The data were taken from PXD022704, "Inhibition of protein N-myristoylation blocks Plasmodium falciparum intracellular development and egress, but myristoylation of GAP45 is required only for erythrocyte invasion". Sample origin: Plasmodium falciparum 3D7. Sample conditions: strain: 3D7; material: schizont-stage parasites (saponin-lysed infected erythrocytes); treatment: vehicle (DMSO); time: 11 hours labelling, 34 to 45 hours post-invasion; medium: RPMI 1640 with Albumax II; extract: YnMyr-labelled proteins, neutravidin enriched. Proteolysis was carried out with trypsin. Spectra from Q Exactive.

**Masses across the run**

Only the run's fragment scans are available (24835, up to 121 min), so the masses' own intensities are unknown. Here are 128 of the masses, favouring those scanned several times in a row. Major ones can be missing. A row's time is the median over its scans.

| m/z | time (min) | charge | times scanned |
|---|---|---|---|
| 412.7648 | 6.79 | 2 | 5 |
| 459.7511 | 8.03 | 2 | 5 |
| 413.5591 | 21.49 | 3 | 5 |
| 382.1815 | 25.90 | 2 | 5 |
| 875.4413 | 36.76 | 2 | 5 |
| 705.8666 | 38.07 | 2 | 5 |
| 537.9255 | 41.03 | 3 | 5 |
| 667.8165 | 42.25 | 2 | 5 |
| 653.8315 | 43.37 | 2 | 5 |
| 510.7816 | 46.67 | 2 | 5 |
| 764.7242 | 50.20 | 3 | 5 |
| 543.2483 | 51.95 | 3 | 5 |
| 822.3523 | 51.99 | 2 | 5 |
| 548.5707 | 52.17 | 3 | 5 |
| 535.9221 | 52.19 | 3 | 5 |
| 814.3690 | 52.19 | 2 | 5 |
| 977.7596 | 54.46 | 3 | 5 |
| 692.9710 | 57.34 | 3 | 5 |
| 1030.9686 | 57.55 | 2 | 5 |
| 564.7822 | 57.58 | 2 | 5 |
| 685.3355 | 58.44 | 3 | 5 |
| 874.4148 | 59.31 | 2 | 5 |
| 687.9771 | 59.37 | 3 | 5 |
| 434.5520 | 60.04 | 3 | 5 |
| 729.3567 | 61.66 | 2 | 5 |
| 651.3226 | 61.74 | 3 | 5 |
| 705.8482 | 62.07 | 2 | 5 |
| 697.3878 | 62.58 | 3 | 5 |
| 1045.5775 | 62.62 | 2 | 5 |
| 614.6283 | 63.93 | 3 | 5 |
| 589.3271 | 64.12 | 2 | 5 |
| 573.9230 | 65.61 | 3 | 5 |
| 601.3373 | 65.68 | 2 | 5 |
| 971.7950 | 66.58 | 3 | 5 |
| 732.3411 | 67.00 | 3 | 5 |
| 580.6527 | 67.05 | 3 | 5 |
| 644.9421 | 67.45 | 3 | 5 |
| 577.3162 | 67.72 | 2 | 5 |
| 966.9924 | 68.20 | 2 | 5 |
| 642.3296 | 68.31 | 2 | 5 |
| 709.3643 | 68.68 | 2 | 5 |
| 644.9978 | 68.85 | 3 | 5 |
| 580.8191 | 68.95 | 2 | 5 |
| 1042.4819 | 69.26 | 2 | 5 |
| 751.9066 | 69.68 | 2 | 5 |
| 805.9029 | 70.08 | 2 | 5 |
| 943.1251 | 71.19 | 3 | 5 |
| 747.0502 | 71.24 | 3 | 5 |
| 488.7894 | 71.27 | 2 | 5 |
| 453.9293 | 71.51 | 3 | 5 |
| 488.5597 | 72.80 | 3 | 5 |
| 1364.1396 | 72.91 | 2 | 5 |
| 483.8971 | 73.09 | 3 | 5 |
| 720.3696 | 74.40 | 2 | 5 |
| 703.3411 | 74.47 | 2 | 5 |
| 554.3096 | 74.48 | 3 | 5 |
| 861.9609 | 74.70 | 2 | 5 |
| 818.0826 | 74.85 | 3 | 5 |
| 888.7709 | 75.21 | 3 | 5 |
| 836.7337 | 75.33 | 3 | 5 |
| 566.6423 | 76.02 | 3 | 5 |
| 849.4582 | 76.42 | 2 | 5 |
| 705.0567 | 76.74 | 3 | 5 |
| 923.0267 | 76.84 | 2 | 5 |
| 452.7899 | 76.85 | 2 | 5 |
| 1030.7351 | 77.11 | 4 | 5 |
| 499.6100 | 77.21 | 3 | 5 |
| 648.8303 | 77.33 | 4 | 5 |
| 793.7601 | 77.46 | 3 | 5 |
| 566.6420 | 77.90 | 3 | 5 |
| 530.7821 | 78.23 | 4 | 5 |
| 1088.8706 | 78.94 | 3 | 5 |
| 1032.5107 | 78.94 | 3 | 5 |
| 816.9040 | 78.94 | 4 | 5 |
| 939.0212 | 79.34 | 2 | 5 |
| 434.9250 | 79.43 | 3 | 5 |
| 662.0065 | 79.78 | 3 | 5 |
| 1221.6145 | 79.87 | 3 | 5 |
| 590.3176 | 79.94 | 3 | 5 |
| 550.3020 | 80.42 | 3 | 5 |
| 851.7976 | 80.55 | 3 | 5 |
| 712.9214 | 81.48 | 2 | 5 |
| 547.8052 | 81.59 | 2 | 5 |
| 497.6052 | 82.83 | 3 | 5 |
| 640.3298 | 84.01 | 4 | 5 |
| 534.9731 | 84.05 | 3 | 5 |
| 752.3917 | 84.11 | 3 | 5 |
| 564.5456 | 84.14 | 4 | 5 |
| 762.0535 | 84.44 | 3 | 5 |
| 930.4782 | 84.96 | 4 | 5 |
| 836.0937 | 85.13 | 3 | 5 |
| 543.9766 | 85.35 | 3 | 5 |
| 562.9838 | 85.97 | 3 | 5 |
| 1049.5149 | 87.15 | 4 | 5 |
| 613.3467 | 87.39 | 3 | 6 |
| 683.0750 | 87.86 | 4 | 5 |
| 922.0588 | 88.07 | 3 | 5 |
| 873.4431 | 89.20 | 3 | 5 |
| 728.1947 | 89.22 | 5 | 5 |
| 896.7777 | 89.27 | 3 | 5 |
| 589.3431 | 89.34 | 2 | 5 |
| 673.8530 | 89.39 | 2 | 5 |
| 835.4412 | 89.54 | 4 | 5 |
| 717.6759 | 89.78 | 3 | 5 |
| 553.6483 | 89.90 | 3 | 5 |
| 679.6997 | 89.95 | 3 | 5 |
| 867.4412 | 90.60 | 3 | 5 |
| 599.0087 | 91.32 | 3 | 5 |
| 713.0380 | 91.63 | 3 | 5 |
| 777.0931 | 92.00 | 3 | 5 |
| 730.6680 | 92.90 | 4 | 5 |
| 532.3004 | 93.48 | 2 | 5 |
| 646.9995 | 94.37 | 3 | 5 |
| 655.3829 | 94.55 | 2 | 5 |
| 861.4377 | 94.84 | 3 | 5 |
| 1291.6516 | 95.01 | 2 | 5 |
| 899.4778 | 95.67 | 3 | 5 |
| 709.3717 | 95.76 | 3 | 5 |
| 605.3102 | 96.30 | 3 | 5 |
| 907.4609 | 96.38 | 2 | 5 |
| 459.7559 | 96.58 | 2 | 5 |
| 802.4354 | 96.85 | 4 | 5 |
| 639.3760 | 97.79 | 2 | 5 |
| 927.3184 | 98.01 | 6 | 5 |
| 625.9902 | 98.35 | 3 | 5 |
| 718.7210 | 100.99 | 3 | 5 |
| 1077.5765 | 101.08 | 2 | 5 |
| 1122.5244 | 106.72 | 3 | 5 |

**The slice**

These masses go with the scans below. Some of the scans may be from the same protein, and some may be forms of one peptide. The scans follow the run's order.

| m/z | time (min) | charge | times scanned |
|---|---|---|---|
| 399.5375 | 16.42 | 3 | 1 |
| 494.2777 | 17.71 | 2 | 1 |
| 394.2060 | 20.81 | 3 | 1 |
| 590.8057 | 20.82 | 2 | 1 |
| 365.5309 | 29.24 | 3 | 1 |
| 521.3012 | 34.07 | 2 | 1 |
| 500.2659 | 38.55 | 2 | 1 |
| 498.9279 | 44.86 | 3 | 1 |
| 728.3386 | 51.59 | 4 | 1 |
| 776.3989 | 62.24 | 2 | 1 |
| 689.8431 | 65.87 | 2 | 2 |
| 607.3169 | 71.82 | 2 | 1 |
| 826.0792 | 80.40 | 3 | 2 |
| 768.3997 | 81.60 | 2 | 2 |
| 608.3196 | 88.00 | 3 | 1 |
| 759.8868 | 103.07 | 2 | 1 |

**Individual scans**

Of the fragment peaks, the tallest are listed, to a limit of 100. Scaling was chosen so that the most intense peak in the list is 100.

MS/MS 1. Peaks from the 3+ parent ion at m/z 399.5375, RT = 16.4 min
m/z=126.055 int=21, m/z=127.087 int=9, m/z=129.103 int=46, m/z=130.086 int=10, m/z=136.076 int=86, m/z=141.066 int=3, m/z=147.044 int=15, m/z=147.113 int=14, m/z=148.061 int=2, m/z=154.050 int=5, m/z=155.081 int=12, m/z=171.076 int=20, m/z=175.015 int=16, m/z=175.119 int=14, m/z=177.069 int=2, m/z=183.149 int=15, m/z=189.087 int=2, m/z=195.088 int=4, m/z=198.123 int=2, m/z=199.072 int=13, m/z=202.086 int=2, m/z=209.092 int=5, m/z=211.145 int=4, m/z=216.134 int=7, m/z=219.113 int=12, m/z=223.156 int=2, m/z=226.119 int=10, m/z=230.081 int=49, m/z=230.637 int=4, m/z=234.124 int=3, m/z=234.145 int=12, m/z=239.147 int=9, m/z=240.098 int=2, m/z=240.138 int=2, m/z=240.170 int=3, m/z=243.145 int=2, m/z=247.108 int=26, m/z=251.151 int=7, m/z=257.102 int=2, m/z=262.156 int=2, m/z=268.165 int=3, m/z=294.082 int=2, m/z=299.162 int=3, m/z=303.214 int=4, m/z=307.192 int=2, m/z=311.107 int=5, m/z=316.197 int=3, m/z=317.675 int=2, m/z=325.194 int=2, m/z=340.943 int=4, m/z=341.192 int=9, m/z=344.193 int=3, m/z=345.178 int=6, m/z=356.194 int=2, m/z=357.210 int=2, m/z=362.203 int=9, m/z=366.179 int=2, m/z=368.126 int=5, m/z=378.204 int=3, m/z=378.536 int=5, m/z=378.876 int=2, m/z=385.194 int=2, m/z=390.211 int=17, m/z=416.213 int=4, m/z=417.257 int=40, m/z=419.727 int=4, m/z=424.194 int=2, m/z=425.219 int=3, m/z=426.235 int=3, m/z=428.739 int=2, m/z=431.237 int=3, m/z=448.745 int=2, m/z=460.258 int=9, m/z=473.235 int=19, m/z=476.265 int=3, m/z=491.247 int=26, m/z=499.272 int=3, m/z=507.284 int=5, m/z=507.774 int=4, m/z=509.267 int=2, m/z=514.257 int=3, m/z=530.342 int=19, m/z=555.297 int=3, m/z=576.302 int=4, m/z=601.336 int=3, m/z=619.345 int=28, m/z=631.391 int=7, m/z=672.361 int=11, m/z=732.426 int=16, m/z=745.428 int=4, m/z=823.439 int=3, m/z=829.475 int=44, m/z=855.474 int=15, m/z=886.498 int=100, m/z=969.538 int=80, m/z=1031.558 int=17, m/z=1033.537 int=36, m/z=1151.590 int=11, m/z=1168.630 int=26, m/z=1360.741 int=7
Likeliest peptide: YM(ox)GPLKEQSK
Confidence: very strong, 99%
From: High molecular weight rhoptry protein 3 (RhopH3, Q8I395) (or a close relative)
Annotated peaks:
y1-H2O 129.103
y1-NH3 130.086
imm Y 136.076
y1 147.113
y2-H2O 216.134
y2 234.145
b2-CH4SO 247.108
internal-GPL 268.165
b2 311.107
y3-H2O 344.193
y3-NH3 345.178
y3 362.203
b3 368.126
prec-CH4SO 3+ 378.204
y4-H2O 473.235
y4 491.247
y5-H2O 601.336
y5 619.345
y6 732.426
y7 829.475
y8 886.498
y9-CH4SO 969.538
y9 1033.537
Likely also present: ESPLHGTQNTINKR, 4+, precursor 399.46. Ions: y1 175.119, y2 303.214, y3 417.257, y4 530.342, y5 631.391, y6 745.428, y9 1031.558

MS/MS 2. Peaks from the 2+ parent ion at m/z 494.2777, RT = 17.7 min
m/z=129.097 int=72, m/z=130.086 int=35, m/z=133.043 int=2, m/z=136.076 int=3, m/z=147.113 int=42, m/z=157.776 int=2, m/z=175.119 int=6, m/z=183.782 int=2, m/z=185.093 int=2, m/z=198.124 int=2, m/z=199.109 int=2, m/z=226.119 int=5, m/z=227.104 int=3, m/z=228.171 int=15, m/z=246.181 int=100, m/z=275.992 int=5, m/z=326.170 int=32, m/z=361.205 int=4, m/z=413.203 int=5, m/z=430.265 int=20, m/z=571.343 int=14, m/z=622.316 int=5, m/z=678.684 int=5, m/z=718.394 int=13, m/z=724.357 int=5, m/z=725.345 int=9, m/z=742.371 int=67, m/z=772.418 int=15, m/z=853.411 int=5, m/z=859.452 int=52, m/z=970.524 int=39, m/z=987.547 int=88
Likeliest peptide: KSNSPLDVK
Confidence: very strong, 99%
From: Succinate dehydrogenase subunit 4, putative (PF3D7_1010300, Q8IJU2)
Annotated peaks:
y1-NH3 130.086
y1 147.113
internal-SP 185.093
b2-H2O 198.124
b2-NH3 199.109
y2-H2O 228.171
y2 246.181
internal-PLD 326.170
y3 361.205
internal-SPLD 413.203
y5 571.343
b7-H2O 724.357
b7-NH3 725.345
b7 742.371
y7 772.418
y8 859.452
prec 987.547

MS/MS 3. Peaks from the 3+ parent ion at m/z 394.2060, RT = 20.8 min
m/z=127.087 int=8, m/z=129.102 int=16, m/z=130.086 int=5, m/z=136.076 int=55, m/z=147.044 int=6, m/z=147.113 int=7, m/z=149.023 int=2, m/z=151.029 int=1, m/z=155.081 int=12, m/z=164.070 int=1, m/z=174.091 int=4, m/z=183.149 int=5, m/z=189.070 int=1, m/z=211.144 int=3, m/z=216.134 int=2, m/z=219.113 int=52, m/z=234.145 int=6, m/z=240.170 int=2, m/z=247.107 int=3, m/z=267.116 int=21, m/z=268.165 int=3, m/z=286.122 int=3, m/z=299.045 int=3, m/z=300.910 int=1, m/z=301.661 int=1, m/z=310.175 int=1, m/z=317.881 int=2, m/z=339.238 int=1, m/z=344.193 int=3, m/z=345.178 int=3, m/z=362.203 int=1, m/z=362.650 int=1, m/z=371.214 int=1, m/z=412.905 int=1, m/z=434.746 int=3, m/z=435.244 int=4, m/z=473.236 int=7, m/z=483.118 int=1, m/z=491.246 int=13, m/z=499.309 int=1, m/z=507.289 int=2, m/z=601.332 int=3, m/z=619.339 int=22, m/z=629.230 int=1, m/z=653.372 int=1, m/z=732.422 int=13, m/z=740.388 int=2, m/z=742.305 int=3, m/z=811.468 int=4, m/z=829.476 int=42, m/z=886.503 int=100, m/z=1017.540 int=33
Compared with scan 1, the neutral mass is about 15.99 Da lighter. Shared peaks include that scan's y1, y2, y3, y4, y5, y6, y7 and y8. Shifted by that mass: scan 1's y9 to 1017.540.
Likeliest peptide: YMGPLKEQSK
Confidence: very strong, 99%
From: High molecular weight rhoptry protein 3 (RhopH3, Q8I395) (or a close relative)
Annotated peaks:
internal-GP-CO 127.087
y1-H2O 129.102
y1-NH3 130.086
imm Y 136.076
y1 147.113
internal-GP 155.081
internal-PL-CO 183.149
internal-MG 189.070
internal-PL 211.144
y2-H2O 216.134
y2 234.145
a2 267.116
internal-GPL 268.165
internal-MGP 286.122
y5-NH3 2+ 301.661
y5 2+ 310.175
internal-PLK 339.238
y3-H2O 344.193
y3-NH3 345.178
y3 362.203
y8-H2O 2+ 434.746
y8-NH3 2+ 435.244
y4-H2O 473.236
y4 491.246
y5-H2O 601.332
y5 619.339
y6 732.422
y7-H2O 811.468
y7 829.476
y8 886.503
y9 1017.540

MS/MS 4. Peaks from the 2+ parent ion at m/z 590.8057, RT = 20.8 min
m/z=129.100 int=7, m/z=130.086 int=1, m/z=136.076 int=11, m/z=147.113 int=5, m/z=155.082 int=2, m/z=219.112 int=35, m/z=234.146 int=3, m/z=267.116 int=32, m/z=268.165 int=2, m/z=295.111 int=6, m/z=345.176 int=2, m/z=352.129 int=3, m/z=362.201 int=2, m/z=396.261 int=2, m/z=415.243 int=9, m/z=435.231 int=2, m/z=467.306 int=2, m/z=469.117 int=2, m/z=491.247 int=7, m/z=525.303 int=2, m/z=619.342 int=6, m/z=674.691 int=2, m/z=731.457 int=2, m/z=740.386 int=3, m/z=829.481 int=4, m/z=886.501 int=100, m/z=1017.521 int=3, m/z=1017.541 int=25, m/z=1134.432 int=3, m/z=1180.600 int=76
The same neutral mass as scan 3, in a different charge state and at about the same time. Recurring here: scan 3's y1, y2, y3, y4, y5, y7, y8 and y9.
Likeliest peptide: YMGPLKEQSK
Confidence: very strong, 99%
From: High molecular weight rhoptry protein 3 (RhopH3, Q8I395) (or a close relative)
Annotated peaks:
y1-NH3 130.086
imm Y 136.076
y1 147.113
internal-GP 155.082
y2 234.146
a2 267.116
internal-GPL 268.165
b2 295.111
y3-NH3 345.176
b3 352.129
y3 362.201
internal-GPLK 396.261
y7 2+ 415.243
y4 491.247
y5 619.342
y7 829.481
y8 886.501
y9 1017.541
prec 1180.600

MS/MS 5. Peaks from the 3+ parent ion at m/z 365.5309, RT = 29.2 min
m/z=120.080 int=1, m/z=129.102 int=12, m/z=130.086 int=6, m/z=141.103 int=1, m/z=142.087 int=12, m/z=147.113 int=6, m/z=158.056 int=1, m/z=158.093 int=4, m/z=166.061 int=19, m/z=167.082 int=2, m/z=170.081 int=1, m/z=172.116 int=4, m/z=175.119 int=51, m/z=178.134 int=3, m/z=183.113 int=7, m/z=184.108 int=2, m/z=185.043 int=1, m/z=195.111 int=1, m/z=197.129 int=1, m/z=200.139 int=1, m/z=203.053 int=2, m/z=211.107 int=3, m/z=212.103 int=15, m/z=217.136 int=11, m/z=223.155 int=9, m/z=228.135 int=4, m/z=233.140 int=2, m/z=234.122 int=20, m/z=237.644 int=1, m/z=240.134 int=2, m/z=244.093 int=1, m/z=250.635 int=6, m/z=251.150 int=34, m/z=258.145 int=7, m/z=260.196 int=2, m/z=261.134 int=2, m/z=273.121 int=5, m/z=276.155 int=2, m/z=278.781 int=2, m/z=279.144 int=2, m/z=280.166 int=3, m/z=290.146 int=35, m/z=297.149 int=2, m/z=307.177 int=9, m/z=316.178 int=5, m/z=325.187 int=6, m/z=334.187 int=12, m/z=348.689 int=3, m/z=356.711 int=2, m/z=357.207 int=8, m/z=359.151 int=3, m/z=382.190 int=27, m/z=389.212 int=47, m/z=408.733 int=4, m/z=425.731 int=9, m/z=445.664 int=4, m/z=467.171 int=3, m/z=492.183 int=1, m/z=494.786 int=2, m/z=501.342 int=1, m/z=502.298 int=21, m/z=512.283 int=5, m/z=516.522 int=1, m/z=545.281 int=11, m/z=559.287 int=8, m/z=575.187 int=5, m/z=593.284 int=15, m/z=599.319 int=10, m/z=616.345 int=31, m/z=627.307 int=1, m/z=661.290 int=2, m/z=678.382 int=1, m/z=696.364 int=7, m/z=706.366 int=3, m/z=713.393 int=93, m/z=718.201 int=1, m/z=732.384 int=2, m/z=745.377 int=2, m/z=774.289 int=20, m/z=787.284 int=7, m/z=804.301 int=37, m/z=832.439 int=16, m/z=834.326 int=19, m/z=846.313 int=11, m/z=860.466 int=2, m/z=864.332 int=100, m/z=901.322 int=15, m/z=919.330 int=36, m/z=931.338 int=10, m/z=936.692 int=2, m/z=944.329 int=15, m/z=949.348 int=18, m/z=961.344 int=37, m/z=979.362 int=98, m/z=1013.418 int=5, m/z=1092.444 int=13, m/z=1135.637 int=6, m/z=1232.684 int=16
Likeliest peptide: MIHPNIVDR
Confidence: very strong, 99%
From: High molecular weight rhoptry protein 3 (RhopH3, Q8I395)
Annotated peaks:
y1-NH3 158.093
y1 175.119
y3 2+ 195.111
a2 217.136
y2-NH3 273.121
y2 290.146
b5 2+ 297.149
internal-PNI 325.187
y6-NH3 2+ 348.689
y6 2+ 357.207
b3 382.190
y3 389.212
y7 2+ 425.731
y4 502.298
b5 593.284
y5-NH3 599.319
y5 616.345
y6-NH3 696.364
b6 706.366
y6 713.393
y7-H2O 832.439

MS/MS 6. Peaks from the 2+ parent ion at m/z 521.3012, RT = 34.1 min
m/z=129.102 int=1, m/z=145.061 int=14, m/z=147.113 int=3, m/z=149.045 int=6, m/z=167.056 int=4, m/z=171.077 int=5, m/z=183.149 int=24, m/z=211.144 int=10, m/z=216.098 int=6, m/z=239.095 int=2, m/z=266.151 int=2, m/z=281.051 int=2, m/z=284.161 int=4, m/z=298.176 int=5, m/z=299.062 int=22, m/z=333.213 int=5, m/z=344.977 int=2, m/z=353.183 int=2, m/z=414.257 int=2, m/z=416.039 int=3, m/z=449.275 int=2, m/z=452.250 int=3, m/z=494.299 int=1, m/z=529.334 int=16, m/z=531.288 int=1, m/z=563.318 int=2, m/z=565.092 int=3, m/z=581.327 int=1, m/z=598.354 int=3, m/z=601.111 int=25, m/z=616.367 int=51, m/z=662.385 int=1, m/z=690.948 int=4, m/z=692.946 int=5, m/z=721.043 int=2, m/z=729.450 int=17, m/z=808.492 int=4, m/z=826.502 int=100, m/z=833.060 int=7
Likeliest peptide: SGAPISPVSVK
Confidence: very strong, 99%
From: High molecular weight rhoptry protein 3 (RhopH3, Q8I395)
Annotated peaks:
y1-H2O 129.102
b2 145.061
y1 147.113
internal-PI-CO 183.149
internal-PI 211.144
b3 216.098
internal-SPV-H2O 266.151
internal-SPV 284.161
internal-PIS 298.176
y3 333.213
y9 2+ 449.275
internal-PISPV 494.299
y5 529.334
internal-PISPVS 581.327
y6-H2O 598.354
y6 616.367
y7 729.450
y8-H2O 808.492
y8 826.502

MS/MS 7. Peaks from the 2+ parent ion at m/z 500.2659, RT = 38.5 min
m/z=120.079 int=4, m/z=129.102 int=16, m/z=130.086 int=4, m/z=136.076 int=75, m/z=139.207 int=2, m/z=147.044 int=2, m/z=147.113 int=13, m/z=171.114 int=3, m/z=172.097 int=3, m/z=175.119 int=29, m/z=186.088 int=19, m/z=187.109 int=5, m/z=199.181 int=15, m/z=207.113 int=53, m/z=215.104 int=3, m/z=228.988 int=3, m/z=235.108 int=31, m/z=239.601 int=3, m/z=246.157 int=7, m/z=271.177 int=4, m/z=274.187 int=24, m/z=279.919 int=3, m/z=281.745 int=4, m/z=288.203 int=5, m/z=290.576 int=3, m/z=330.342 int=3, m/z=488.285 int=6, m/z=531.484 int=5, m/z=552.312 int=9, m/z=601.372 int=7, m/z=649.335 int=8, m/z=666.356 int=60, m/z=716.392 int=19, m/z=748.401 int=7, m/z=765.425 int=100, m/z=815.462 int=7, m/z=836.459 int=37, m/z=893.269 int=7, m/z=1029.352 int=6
Likeliest peptide: YAVNTYIR
Confidence: very strong, 99%
From: AP-4 complex subunit epsilon, putative (PF3D7_0904100, Q8I3A8)
Annotated peaks:
imm Y 136.076
internal-AV 171.114
y1 175.119
a2 207.113
b2 235.108
y2-NH3 271.177
y2 288.203
y4 552.312
y5-NH3 649.335
y5 666.356
y6-NH3 748.401
y6 765.425
y7 836.459

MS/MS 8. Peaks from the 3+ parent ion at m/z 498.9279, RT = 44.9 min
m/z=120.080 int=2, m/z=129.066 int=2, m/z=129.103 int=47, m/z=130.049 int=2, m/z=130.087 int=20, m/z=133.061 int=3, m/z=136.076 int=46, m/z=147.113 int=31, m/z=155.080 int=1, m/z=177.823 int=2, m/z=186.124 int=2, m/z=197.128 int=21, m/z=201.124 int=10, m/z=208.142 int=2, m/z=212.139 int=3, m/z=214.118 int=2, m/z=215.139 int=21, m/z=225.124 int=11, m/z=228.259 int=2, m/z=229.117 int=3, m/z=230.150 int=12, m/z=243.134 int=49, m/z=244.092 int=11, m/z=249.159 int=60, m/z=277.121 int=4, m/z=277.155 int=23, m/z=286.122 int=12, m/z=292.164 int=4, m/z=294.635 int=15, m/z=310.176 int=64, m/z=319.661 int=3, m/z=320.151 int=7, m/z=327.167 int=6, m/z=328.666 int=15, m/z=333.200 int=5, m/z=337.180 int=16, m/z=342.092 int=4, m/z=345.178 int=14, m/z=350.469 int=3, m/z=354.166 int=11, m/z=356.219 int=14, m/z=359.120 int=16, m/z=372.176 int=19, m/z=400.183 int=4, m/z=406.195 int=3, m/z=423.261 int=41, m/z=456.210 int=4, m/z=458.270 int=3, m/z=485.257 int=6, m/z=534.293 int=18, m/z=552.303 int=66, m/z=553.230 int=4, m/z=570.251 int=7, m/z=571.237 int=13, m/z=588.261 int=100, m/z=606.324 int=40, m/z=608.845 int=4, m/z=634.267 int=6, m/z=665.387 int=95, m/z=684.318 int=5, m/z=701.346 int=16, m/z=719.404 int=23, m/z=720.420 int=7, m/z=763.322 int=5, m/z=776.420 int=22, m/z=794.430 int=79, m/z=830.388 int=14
Likeliest peptide: TKDQDLEIELYK
Confidence: very strong, 99%
From: High molecular weight rhoptry protein 3 (RhopH3, Q8I395) (or a close relative)
Annotated peaks:
y1-H2O 129.103
y1-NH3 130.087
imm Y 136.076
y1 147.113
internal-DL-CO 201.124
b2-H2O 212.139
internal-LE-CO 215.139
internal-LE-H2O 225.124
internal-DL 229.117
b2 230.150
internal-LE 243.134
internal-DQ 244.092
internal-LY-CO 249.159
internal-LY 277.155
b5-NH3 2+ 286.122
y2-H2O 292.164
b5 2+ 294.635
y2 310.176
b3-H2O 327.167
y5 2+ 333.200
b3 345.178
internal-EIE-H2O 354.166
internal-LEI 356.219
internal-DQD 359.120
internal-EIE 372.176
internal-ELY 406.195
y3 423.261
b4-NH3 456.210
internal-LEIE 485.257
y4-H2O 534.293
y4 552.303
b5-H2O 570.251
b5-NH3 571.237
b5 588.261
y5 665.387
b6-NH3 684.318
b6 701.346
y6-H2O 776.420
y6 794.430
b7 830.388

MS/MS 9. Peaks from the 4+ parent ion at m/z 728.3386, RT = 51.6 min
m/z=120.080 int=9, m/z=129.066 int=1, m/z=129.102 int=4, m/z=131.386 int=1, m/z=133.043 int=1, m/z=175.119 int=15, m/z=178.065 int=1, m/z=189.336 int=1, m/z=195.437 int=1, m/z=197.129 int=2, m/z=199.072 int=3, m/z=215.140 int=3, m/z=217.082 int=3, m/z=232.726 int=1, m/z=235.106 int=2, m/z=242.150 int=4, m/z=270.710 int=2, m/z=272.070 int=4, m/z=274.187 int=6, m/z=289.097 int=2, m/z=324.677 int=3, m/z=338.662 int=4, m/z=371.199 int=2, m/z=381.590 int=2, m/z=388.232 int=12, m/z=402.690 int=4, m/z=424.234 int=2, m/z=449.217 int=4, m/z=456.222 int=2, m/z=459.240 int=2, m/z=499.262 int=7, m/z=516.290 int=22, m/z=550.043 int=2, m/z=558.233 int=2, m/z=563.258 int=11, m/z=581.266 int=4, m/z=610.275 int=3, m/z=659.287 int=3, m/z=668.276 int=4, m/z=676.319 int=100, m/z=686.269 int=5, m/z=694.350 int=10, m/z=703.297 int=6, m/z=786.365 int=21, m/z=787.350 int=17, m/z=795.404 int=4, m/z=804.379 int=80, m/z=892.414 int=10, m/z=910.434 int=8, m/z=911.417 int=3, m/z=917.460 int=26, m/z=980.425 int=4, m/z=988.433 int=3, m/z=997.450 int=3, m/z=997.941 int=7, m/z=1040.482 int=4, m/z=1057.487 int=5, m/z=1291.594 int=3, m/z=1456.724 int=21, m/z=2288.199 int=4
Likeliest peptide: ELSHNITDFSFKEDNSEIQC(cam)QNVR
Confidence: very strong, 98%
From: High molecular weight rhoptry protein 3 (RhopH3, Q8I395)
Annotated peaks:
imm F 120.080
imm C(cam) 133.043
y1 175.119
internal-TD-H2O 199.072
a2 215.140
internal-TD 217.082
internal-FS 235.106
internal-IQ 242.150
y2 274.187
internal-QC(cam) 289.097
y5 2+ 338.662
y3-NH3 371.199
y3 388.232
y6 2+ 402.690
b4-H2O 449.217
y7 2+ 459.240
y4-NH3 499.262
y4 516.290
b5-H2O 563.258
b5 581.266
y5-NH3 659.287
y5 676.319
b6 694.350
y6-NH3 787.350
b7 795.404
y6 804.379
b8-H2O 892.414
b8 910.434
y7 917.460
b17-H2O 2+ 988.433
b17 2+ 997.450
b9-NH3 1040.482
b9 1057.487
b11 1291.594

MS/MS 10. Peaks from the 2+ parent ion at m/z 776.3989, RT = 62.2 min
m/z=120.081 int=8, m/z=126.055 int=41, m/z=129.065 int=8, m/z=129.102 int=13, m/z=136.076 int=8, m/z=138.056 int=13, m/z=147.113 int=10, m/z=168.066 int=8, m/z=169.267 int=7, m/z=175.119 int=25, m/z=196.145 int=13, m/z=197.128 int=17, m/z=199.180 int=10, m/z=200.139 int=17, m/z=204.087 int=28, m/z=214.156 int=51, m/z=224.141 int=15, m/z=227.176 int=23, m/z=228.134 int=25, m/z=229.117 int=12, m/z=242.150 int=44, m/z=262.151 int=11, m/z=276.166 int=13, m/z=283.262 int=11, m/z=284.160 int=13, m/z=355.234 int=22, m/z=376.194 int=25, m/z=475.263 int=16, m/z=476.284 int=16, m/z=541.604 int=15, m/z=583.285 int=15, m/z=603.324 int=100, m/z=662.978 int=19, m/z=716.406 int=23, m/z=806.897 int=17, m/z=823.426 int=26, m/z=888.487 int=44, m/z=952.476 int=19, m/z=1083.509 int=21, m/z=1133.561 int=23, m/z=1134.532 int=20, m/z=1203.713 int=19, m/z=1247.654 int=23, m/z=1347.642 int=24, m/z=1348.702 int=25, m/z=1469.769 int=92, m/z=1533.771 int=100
Likeliest peptide: QLLNMESM(ox)ISLTR
Confidence: very strong, 99%
From: High molecular weight rhoptry protein 3 (RhopH3, Q8I395)
Annotated peaks:
y1 175.119
a2 214.156
b2-H2O 224.141
b2 242.150
y2 276.166
b3 355.234
y4 476.284
b5-NH3 583.285
y7 823.426
y8 952.476
y9 1083.509
y10-CH4SO 1133.561

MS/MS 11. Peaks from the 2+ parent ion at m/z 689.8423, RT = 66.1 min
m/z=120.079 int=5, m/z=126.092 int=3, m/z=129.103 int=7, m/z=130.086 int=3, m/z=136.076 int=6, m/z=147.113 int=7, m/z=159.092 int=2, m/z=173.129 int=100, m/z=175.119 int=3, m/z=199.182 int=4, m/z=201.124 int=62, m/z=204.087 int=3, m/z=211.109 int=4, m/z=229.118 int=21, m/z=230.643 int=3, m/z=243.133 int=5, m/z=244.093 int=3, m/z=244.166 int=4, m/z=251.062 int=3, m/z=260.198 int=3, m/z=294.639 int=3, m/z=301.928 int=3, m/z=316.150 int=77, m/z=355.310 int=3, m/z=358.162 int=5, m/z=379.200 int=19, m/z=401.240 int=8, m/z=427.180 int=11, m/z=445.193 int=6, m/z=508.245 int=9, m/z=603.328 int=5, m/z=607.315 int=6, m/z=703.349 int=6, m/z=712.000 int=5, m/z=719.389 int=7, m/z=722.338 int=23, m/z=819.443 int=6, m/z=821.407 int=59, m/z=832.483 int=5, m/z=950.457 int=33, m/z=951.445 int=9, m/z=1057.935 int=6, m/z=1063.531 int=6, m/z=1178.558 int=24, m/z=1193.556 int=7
Likeliest peptide: SLDLEVDVETMK
Confidence: very strong, 99%
From: High molecular weight rhoptry protein 3 (RhopH3, Q8I395)
Annotated peaks:
y1-H2O 129.103
y1-NH3 130.086
y1 147.113
a2 173.129
b2 201.124
internal-LD 229.118
internal-LE 243.133
b3 316.150
internal-DLE 358.162
y3 379.200
internal-DVET 445.193
y4 508.245
y5 607.315
y6 722.338
y7 821.407
y8 950.457
y9 1063.531
y10 1178.558

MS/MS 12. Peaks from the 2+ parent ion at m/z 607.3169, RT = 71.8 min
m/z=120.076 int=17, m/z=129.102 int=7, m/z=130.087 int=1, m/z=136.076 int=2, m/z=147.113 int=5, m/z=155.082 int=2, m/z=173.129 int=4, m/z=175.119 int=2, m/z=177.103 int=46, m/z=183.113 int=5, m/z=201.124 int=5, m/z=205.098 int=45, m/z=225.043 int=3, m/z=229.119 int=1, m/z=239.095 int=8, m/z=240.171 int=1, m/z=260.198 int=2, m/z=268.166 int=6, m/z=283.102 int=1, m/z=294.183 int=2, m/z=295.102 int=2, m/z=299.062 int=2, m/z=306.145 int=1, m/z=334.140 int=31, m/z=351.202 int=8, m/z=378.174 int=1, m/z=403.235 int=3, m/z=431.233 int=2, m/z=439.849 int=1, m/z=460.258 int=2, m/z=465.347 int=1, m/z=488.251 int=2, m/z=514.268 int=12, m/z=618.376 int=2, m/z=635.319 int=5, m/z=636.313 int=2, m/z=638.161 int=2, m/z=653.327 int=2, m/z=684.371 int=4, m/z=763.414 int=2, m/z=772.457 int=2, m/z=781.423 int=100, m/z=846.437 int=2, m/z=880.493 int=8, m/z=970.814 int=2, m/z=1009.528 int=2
Likeliest peptide: GFEVPGLYGFK
Confidence: very strong, 99%
From: Succinate dehydrogenase subunit 4, putative (PF3D7_1010300, Q8IJU2)
Annotated peaks:
y1-H2O 129.102
y1-NH3 130.087
imm Y 136.076
y1 147.113
internal-PG 155.082
a2 177.103
internal-EV-CO 201.124
b2 205.098
internal-EV 229.119
internal-PGL 268.166
y2 294.183
a3 306.145
b3 334.140
y3 351.202
internal-PGLYG 488.251
y4 514.268
internal-PGLYGF 635.319
y6 684.371
y7 781.423
y8 880.493
y9 1009.528

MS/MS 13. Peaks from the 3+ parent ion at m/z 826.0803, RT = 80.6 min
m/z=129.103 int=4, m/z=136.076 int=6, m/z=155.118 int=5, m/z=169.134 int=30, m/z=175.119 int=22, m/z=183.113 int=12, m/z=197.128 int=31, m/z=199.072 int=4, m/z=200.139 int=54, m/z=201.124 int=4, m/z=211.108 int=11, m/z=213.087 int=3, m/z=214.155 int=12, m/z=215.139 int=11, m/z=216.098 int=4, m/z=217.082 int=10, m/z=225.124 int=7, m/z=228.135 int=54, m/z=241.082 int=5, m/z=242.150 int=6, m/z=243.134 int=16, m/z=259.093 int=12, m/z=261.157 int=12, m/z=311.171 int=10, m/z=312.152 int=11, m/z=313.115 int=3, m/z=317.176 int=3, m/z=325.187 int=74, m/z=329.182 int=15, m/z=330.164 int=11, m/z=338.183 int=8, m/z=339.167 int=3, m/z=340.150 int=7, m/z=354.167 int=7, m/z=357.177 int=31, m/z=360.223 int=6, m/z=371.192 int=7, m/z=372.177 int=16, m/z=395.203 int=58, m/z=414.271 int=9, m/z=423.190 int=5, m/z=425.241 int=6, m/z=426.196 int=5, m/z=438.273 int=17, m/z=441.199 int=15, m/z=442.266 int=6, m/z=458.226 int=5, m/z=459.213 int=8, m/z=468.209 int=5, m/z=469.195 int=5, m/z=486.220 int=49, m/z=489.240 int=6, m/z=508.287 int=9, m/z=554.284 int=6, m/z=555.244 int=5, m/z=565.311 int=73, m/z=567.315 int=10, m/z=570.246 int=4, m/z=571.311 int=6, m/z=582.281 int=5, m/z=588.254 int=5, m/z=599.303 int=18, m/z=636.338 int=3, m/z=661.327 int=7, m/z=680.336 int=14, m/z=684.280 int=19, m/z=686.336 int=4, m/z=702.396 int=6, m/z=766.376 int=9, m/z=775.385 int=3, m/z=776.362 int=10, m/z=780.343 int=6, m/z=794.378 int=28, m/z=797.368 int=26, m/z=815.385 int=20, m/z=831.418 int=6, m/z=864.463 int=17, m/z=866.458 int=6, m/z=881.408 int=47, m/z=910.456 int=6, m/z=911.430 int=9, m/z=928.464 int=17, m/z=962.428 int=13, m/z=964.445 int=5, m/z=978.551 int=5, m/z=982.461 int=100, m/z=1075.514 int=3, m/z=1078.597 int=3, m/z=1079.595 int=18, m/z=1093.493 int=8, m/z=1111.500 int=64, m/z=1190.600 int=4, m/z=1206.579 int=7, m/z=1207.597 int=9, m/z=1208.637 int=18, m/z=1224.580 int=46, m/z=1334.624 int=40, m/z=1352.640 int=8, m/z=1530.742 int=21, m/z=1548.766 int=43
Likeliest peptide: NLEEISEIPVQLETSNDGIGYR
Confidence: very strong, 99%
From: High molecular weight rhoptry protein 3 (RhopH3, Q8I395)
Annotated peaks:
imm Y 136.076
internal-PV-CO 169.134
y1 175.119
internal-IS-H2O 183.113
internal-PV 197.128
internal-SE-H2O 199.072
a2 200.139
internal-IS 201.124
b2-NH3 211.108
internal-QL-CO 214.155
internal-LE-CO 215.139
internal-SE 217.082
internal-LE-H2O 225.124
b2 228.135
internal-EE-H2O 241.082
internal-QL 242.150
internal-LE 243.134
internal-EE 259.093
internal-PVQ 325.187
a3 329.182
internal-EIS 330.164
y2 338.183
b3-H2O 339.167
b3-NH3 340.150
internal-LEE-H2O 354.167
b3 357.177
internal-QLE 371.192
internal-LEE 372.177
y3 395.203
internal-IPVQ 438.273
a4 458.226
b4-H2O 468.209
b4-NH3 469.195
b4 486.220
y4 508.287
y5 565.311
internal-PVQLE 567.315
a5 571.311
b5-NH3 582.281
b5 599.303
y6 680.336
b6 686.336
y14-NH3 2+ 766.376
y7-H2O 776.362
y7 794.378
b7-H2O 797.368
b7 815.385
y8 881.408
b8-H2O 910.456
b8-NH3 911.430
b8 928.464
y9-H2O 964.445
y9 982.461
y10-H2O 1093.493
y10 1111.500
y11-H2O 1206.579
y11 1224.580
y12-H2O 1334.624
y12 1352.640
y14-H2O 1530.742
y14 1548.766

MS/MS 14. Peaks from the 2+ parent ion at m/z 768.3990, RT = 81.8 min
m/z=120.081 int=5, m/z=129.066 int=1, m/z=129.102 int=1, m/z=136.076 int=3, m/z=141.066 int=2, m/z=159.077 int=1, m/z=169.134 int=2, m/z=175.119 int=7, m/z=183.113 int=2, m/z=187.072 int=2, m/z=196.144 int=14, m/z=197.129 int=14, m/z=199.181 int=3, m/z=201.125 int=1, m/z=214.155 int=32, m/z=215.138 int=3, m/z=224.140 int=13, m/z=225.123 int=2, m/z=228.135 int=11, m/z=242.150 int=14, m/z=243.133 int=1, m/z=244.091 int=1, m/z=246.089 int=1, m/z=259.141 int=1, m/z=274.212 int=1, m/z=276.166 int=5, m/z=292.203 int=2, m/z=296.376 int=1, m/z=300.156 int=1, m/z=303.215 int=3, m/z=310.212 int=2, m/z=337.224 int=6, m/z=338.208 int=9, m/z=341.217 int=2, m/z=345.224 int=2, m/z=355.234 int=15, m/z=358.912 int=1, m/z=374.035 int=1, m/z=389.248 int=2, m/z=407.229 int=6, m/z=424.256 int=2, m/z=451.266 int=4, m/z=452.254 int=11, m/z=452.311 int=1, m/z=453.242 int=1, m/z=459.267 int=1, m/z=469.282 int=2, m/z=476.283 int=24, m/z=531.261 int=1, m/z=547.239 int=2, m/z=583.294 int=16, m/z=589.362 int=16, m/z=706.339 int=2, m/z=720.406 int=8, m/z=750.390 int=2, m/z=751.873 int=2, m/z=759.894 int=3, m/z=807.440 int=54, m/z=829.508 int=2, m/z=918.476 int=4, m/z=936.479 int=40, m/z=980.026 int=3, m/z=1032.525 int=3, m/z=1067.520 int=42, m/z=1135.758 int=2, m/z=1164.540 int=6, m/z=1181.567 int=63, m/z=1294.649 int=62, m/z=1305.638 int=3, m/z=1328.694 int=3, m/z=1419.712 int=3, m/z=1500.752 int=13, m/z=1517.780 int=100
Compared with scan 10, this peptide measures about 16.00 Da lighter. Shared peaks include that scan's b2, b3, y1, y2 and y4. Moved by the same mass: that scan's y7 to 807.440, y8 to 936.479, y9 to 1067.520.
Likeliest peptide: QLLNMESMISLTR
Confidence: very strong, 99%
From: High molecular weight rhoptry protein 3 (RhopH3, Q8I395)
Annotated peaks:
y1 175.119
internal-IS-H2O 183.113
internal-LT-H2O 197.129
internal-IS 201.125
a2 214.155
internal-LT 215.138
b2-H2O 224.140
b2-NH3 225.123
internal-LN 228.135
b2 242.150
internal-NM 246.089
y2-NH3 259.141
y2 276.166
b3-H2O 337.224
b3-NH3 338.208
internal-LLN 341.217
b3 355.234
y3 389.248
b4-H2O 451.266
b4-NH3 452.254
b4 469.282
y4 476.283
b5-NH3 583.294
y5 589.362
y6 720.406
prec-NH3 2+ 759.894
y7 807.440
y8-H2O 918.476
y8 936.479
y9 1067.520
y10-NH3 1164.540
y10 1181.567
y11 1294.649

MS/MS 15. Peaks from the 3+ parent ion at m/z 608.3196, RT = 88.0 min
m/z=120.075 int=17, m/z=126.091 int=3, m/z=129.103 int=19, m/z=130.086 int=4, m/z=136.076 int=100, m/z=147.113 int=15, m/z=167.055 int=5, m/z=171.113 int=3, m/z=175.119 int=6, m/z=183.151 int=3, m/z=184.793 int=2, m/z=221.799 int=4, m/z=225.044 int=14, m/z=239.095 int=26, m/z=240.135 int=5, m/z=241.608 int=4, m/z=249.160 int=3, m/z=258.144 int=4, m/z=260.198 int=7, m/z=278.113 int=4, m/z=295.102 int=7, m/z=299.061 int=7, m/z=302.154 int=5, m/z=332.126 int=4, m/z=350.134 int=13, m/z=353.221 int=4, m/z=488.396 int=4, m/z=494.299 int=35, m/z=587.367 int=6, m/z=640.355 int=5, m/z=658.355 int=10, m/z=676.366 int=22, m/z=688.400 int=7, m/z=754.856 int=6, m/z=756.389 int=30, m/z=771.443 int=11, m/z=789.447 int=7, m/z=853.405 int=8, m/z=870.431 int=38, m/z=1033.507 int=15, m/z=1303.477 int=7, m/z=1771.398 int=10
Likeliest peptide: EKVFTALYNFDSFIK as its M+1 isotope
Confidence: very strong, 99%
From: High molecular weight rhoptry protein 3 (RhopH3, Q8I395)
Annotated peaks:
y1-H2O 129.103
y1-NH3 130.086
imm Y 136.076
y1 147.113
b2-H2O 240.135
b2 258.144
y2 260.198
internal-YN 278.113
internal-FDS-H2O 332.126
internal-FDS 350.134
y4 494.299
b6-H2O 658.355
b6 676.366
y6 756.389
b7-H2O 771.443
b7 789.447
y7-NH3 853.405
y7 870.431
y8 1033.507

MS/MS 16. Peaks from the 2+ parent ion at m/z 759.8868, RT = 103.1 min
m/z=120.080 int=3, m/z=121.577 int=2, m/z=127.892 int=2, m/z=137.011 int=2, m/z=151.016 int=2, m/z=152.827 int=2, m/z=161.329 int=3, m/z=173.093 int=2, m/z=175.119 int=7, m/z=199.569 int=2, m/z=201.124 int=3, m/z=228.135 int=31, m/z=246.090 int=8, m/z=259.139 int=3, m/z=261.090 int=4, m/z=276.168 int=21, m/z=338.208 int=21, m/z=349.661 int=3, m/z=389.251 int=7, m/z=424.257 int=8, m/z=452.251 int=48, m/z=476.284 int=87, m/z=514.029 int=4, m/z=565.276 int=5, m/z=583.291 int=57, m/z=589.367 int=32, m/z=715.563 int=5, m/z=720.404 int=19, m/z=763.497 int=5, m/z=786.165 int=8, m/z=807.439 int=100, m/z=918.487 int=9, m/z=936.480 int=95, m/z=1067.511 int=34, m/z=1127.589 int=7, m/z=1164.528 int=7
Relative to scan 14, the neutral mass is about 17.02 Da lighter. Recurring here: scan 14's y2, y3, y4, y5, y6, y7, y8 and y9. Shifted by that mass: scan 14's b3 to 338.208, b4 to 452.251.
Likeliest peptide: (pyro)-QLLNMESMISLTR
Confidence: very strong, 99%
From: High molecular weight rhoptry protein 3 (RhopH3, Q8I395)
Annotated peaks:
y1 175.119
internal-IS 201.124
internal-LN 228.135
internal-NM 246.090
y2-NH3 259.139
internal-ME 261.090
y2 276.168
b3 338.208
y3 389.251
a4 424.257
b4 452.251
y4 476.284
b5-H2O 565.276
b5 583.291
y5 589.367
y6 720.404
y7 807.439
y8 936.480
y9 1067.511
y10-NH3 1164.528

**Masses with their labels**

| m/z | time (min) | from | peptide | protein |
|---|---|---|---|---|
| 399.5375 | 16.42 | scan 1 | YM(ox)GPLKEQSK | RhopH3 (or a close relative) |
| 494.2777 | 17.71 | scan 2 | KSNSPLDVK | Succinate dehydrogenase subunit 4, putative (Q8IJU2) |
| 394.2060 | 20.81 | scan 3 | YMGPLKEQSK | RhopH3 (or a close relative) |
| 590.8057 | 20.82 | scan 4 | YMGPLKEQSK | RhopH3 (or a close relative) |
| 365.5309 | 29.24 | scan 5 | MIHPNIVDR | RhopH3 |
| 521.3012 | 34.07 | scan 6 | SGAPISPVSVK | RhopH3 |
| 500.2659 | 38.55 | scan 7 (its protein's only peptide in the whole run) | YAVNTYIR | AP-4 complex subunit epsilon, putative (Q8I3A8) (rests on one peptide) |
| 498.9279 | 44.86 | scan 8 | TKDQDLEIELYK | RhopH3 (or a close relative) |
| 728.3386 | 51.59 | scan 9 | ELSHNITDFSFKEDNSEIQC(cam)QNVR | RhopH3 |
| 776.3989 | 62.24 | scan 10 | QLLNMESM(ox)ISLTR | RhopH3 |
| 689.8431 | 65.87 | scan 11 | SLDLEVDVETMK | RhopH3 |
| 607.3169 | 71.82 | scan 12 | GFEVPGLYGFK | Succinate dehydrogenase subunit 4, putative (Q8IJU2) |
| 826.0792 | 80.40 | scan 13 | NLEEISEIPVQLETSNDGIGYR | RhopH3 |
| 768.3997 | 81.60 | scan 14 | QLLNMESMISLTR | RhopH3 |
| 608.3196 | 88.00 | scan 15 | EKVFTALYNFDSFIK as its M+1 isotope | RhopH3 |
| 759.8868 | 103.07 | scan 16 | (pyro)-QLLNMESMISLTR | RhopH3 |

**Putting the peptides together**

- Scans 1, 3, 4, 5, 6, 8, 9, 10, 11, 13, 14, 15 and 16: 9 peptides of High molecular weight rhoptry protein 3 (RhopH3, Q8I395). These scans cover residues 391-425, 427-438, 490-502, 633-641, 674-688, 697-718 and 771-792 of its 897 residues. 2 of the peptides could also come from a close relative.
- Scans 2 and 12: 2 peptides of Succinate dehydrogenase subunit 4, putative (PF3D7_1010300, Q8IJU2). These scans cover residues 13-23 and 103-111 of its 118 residues.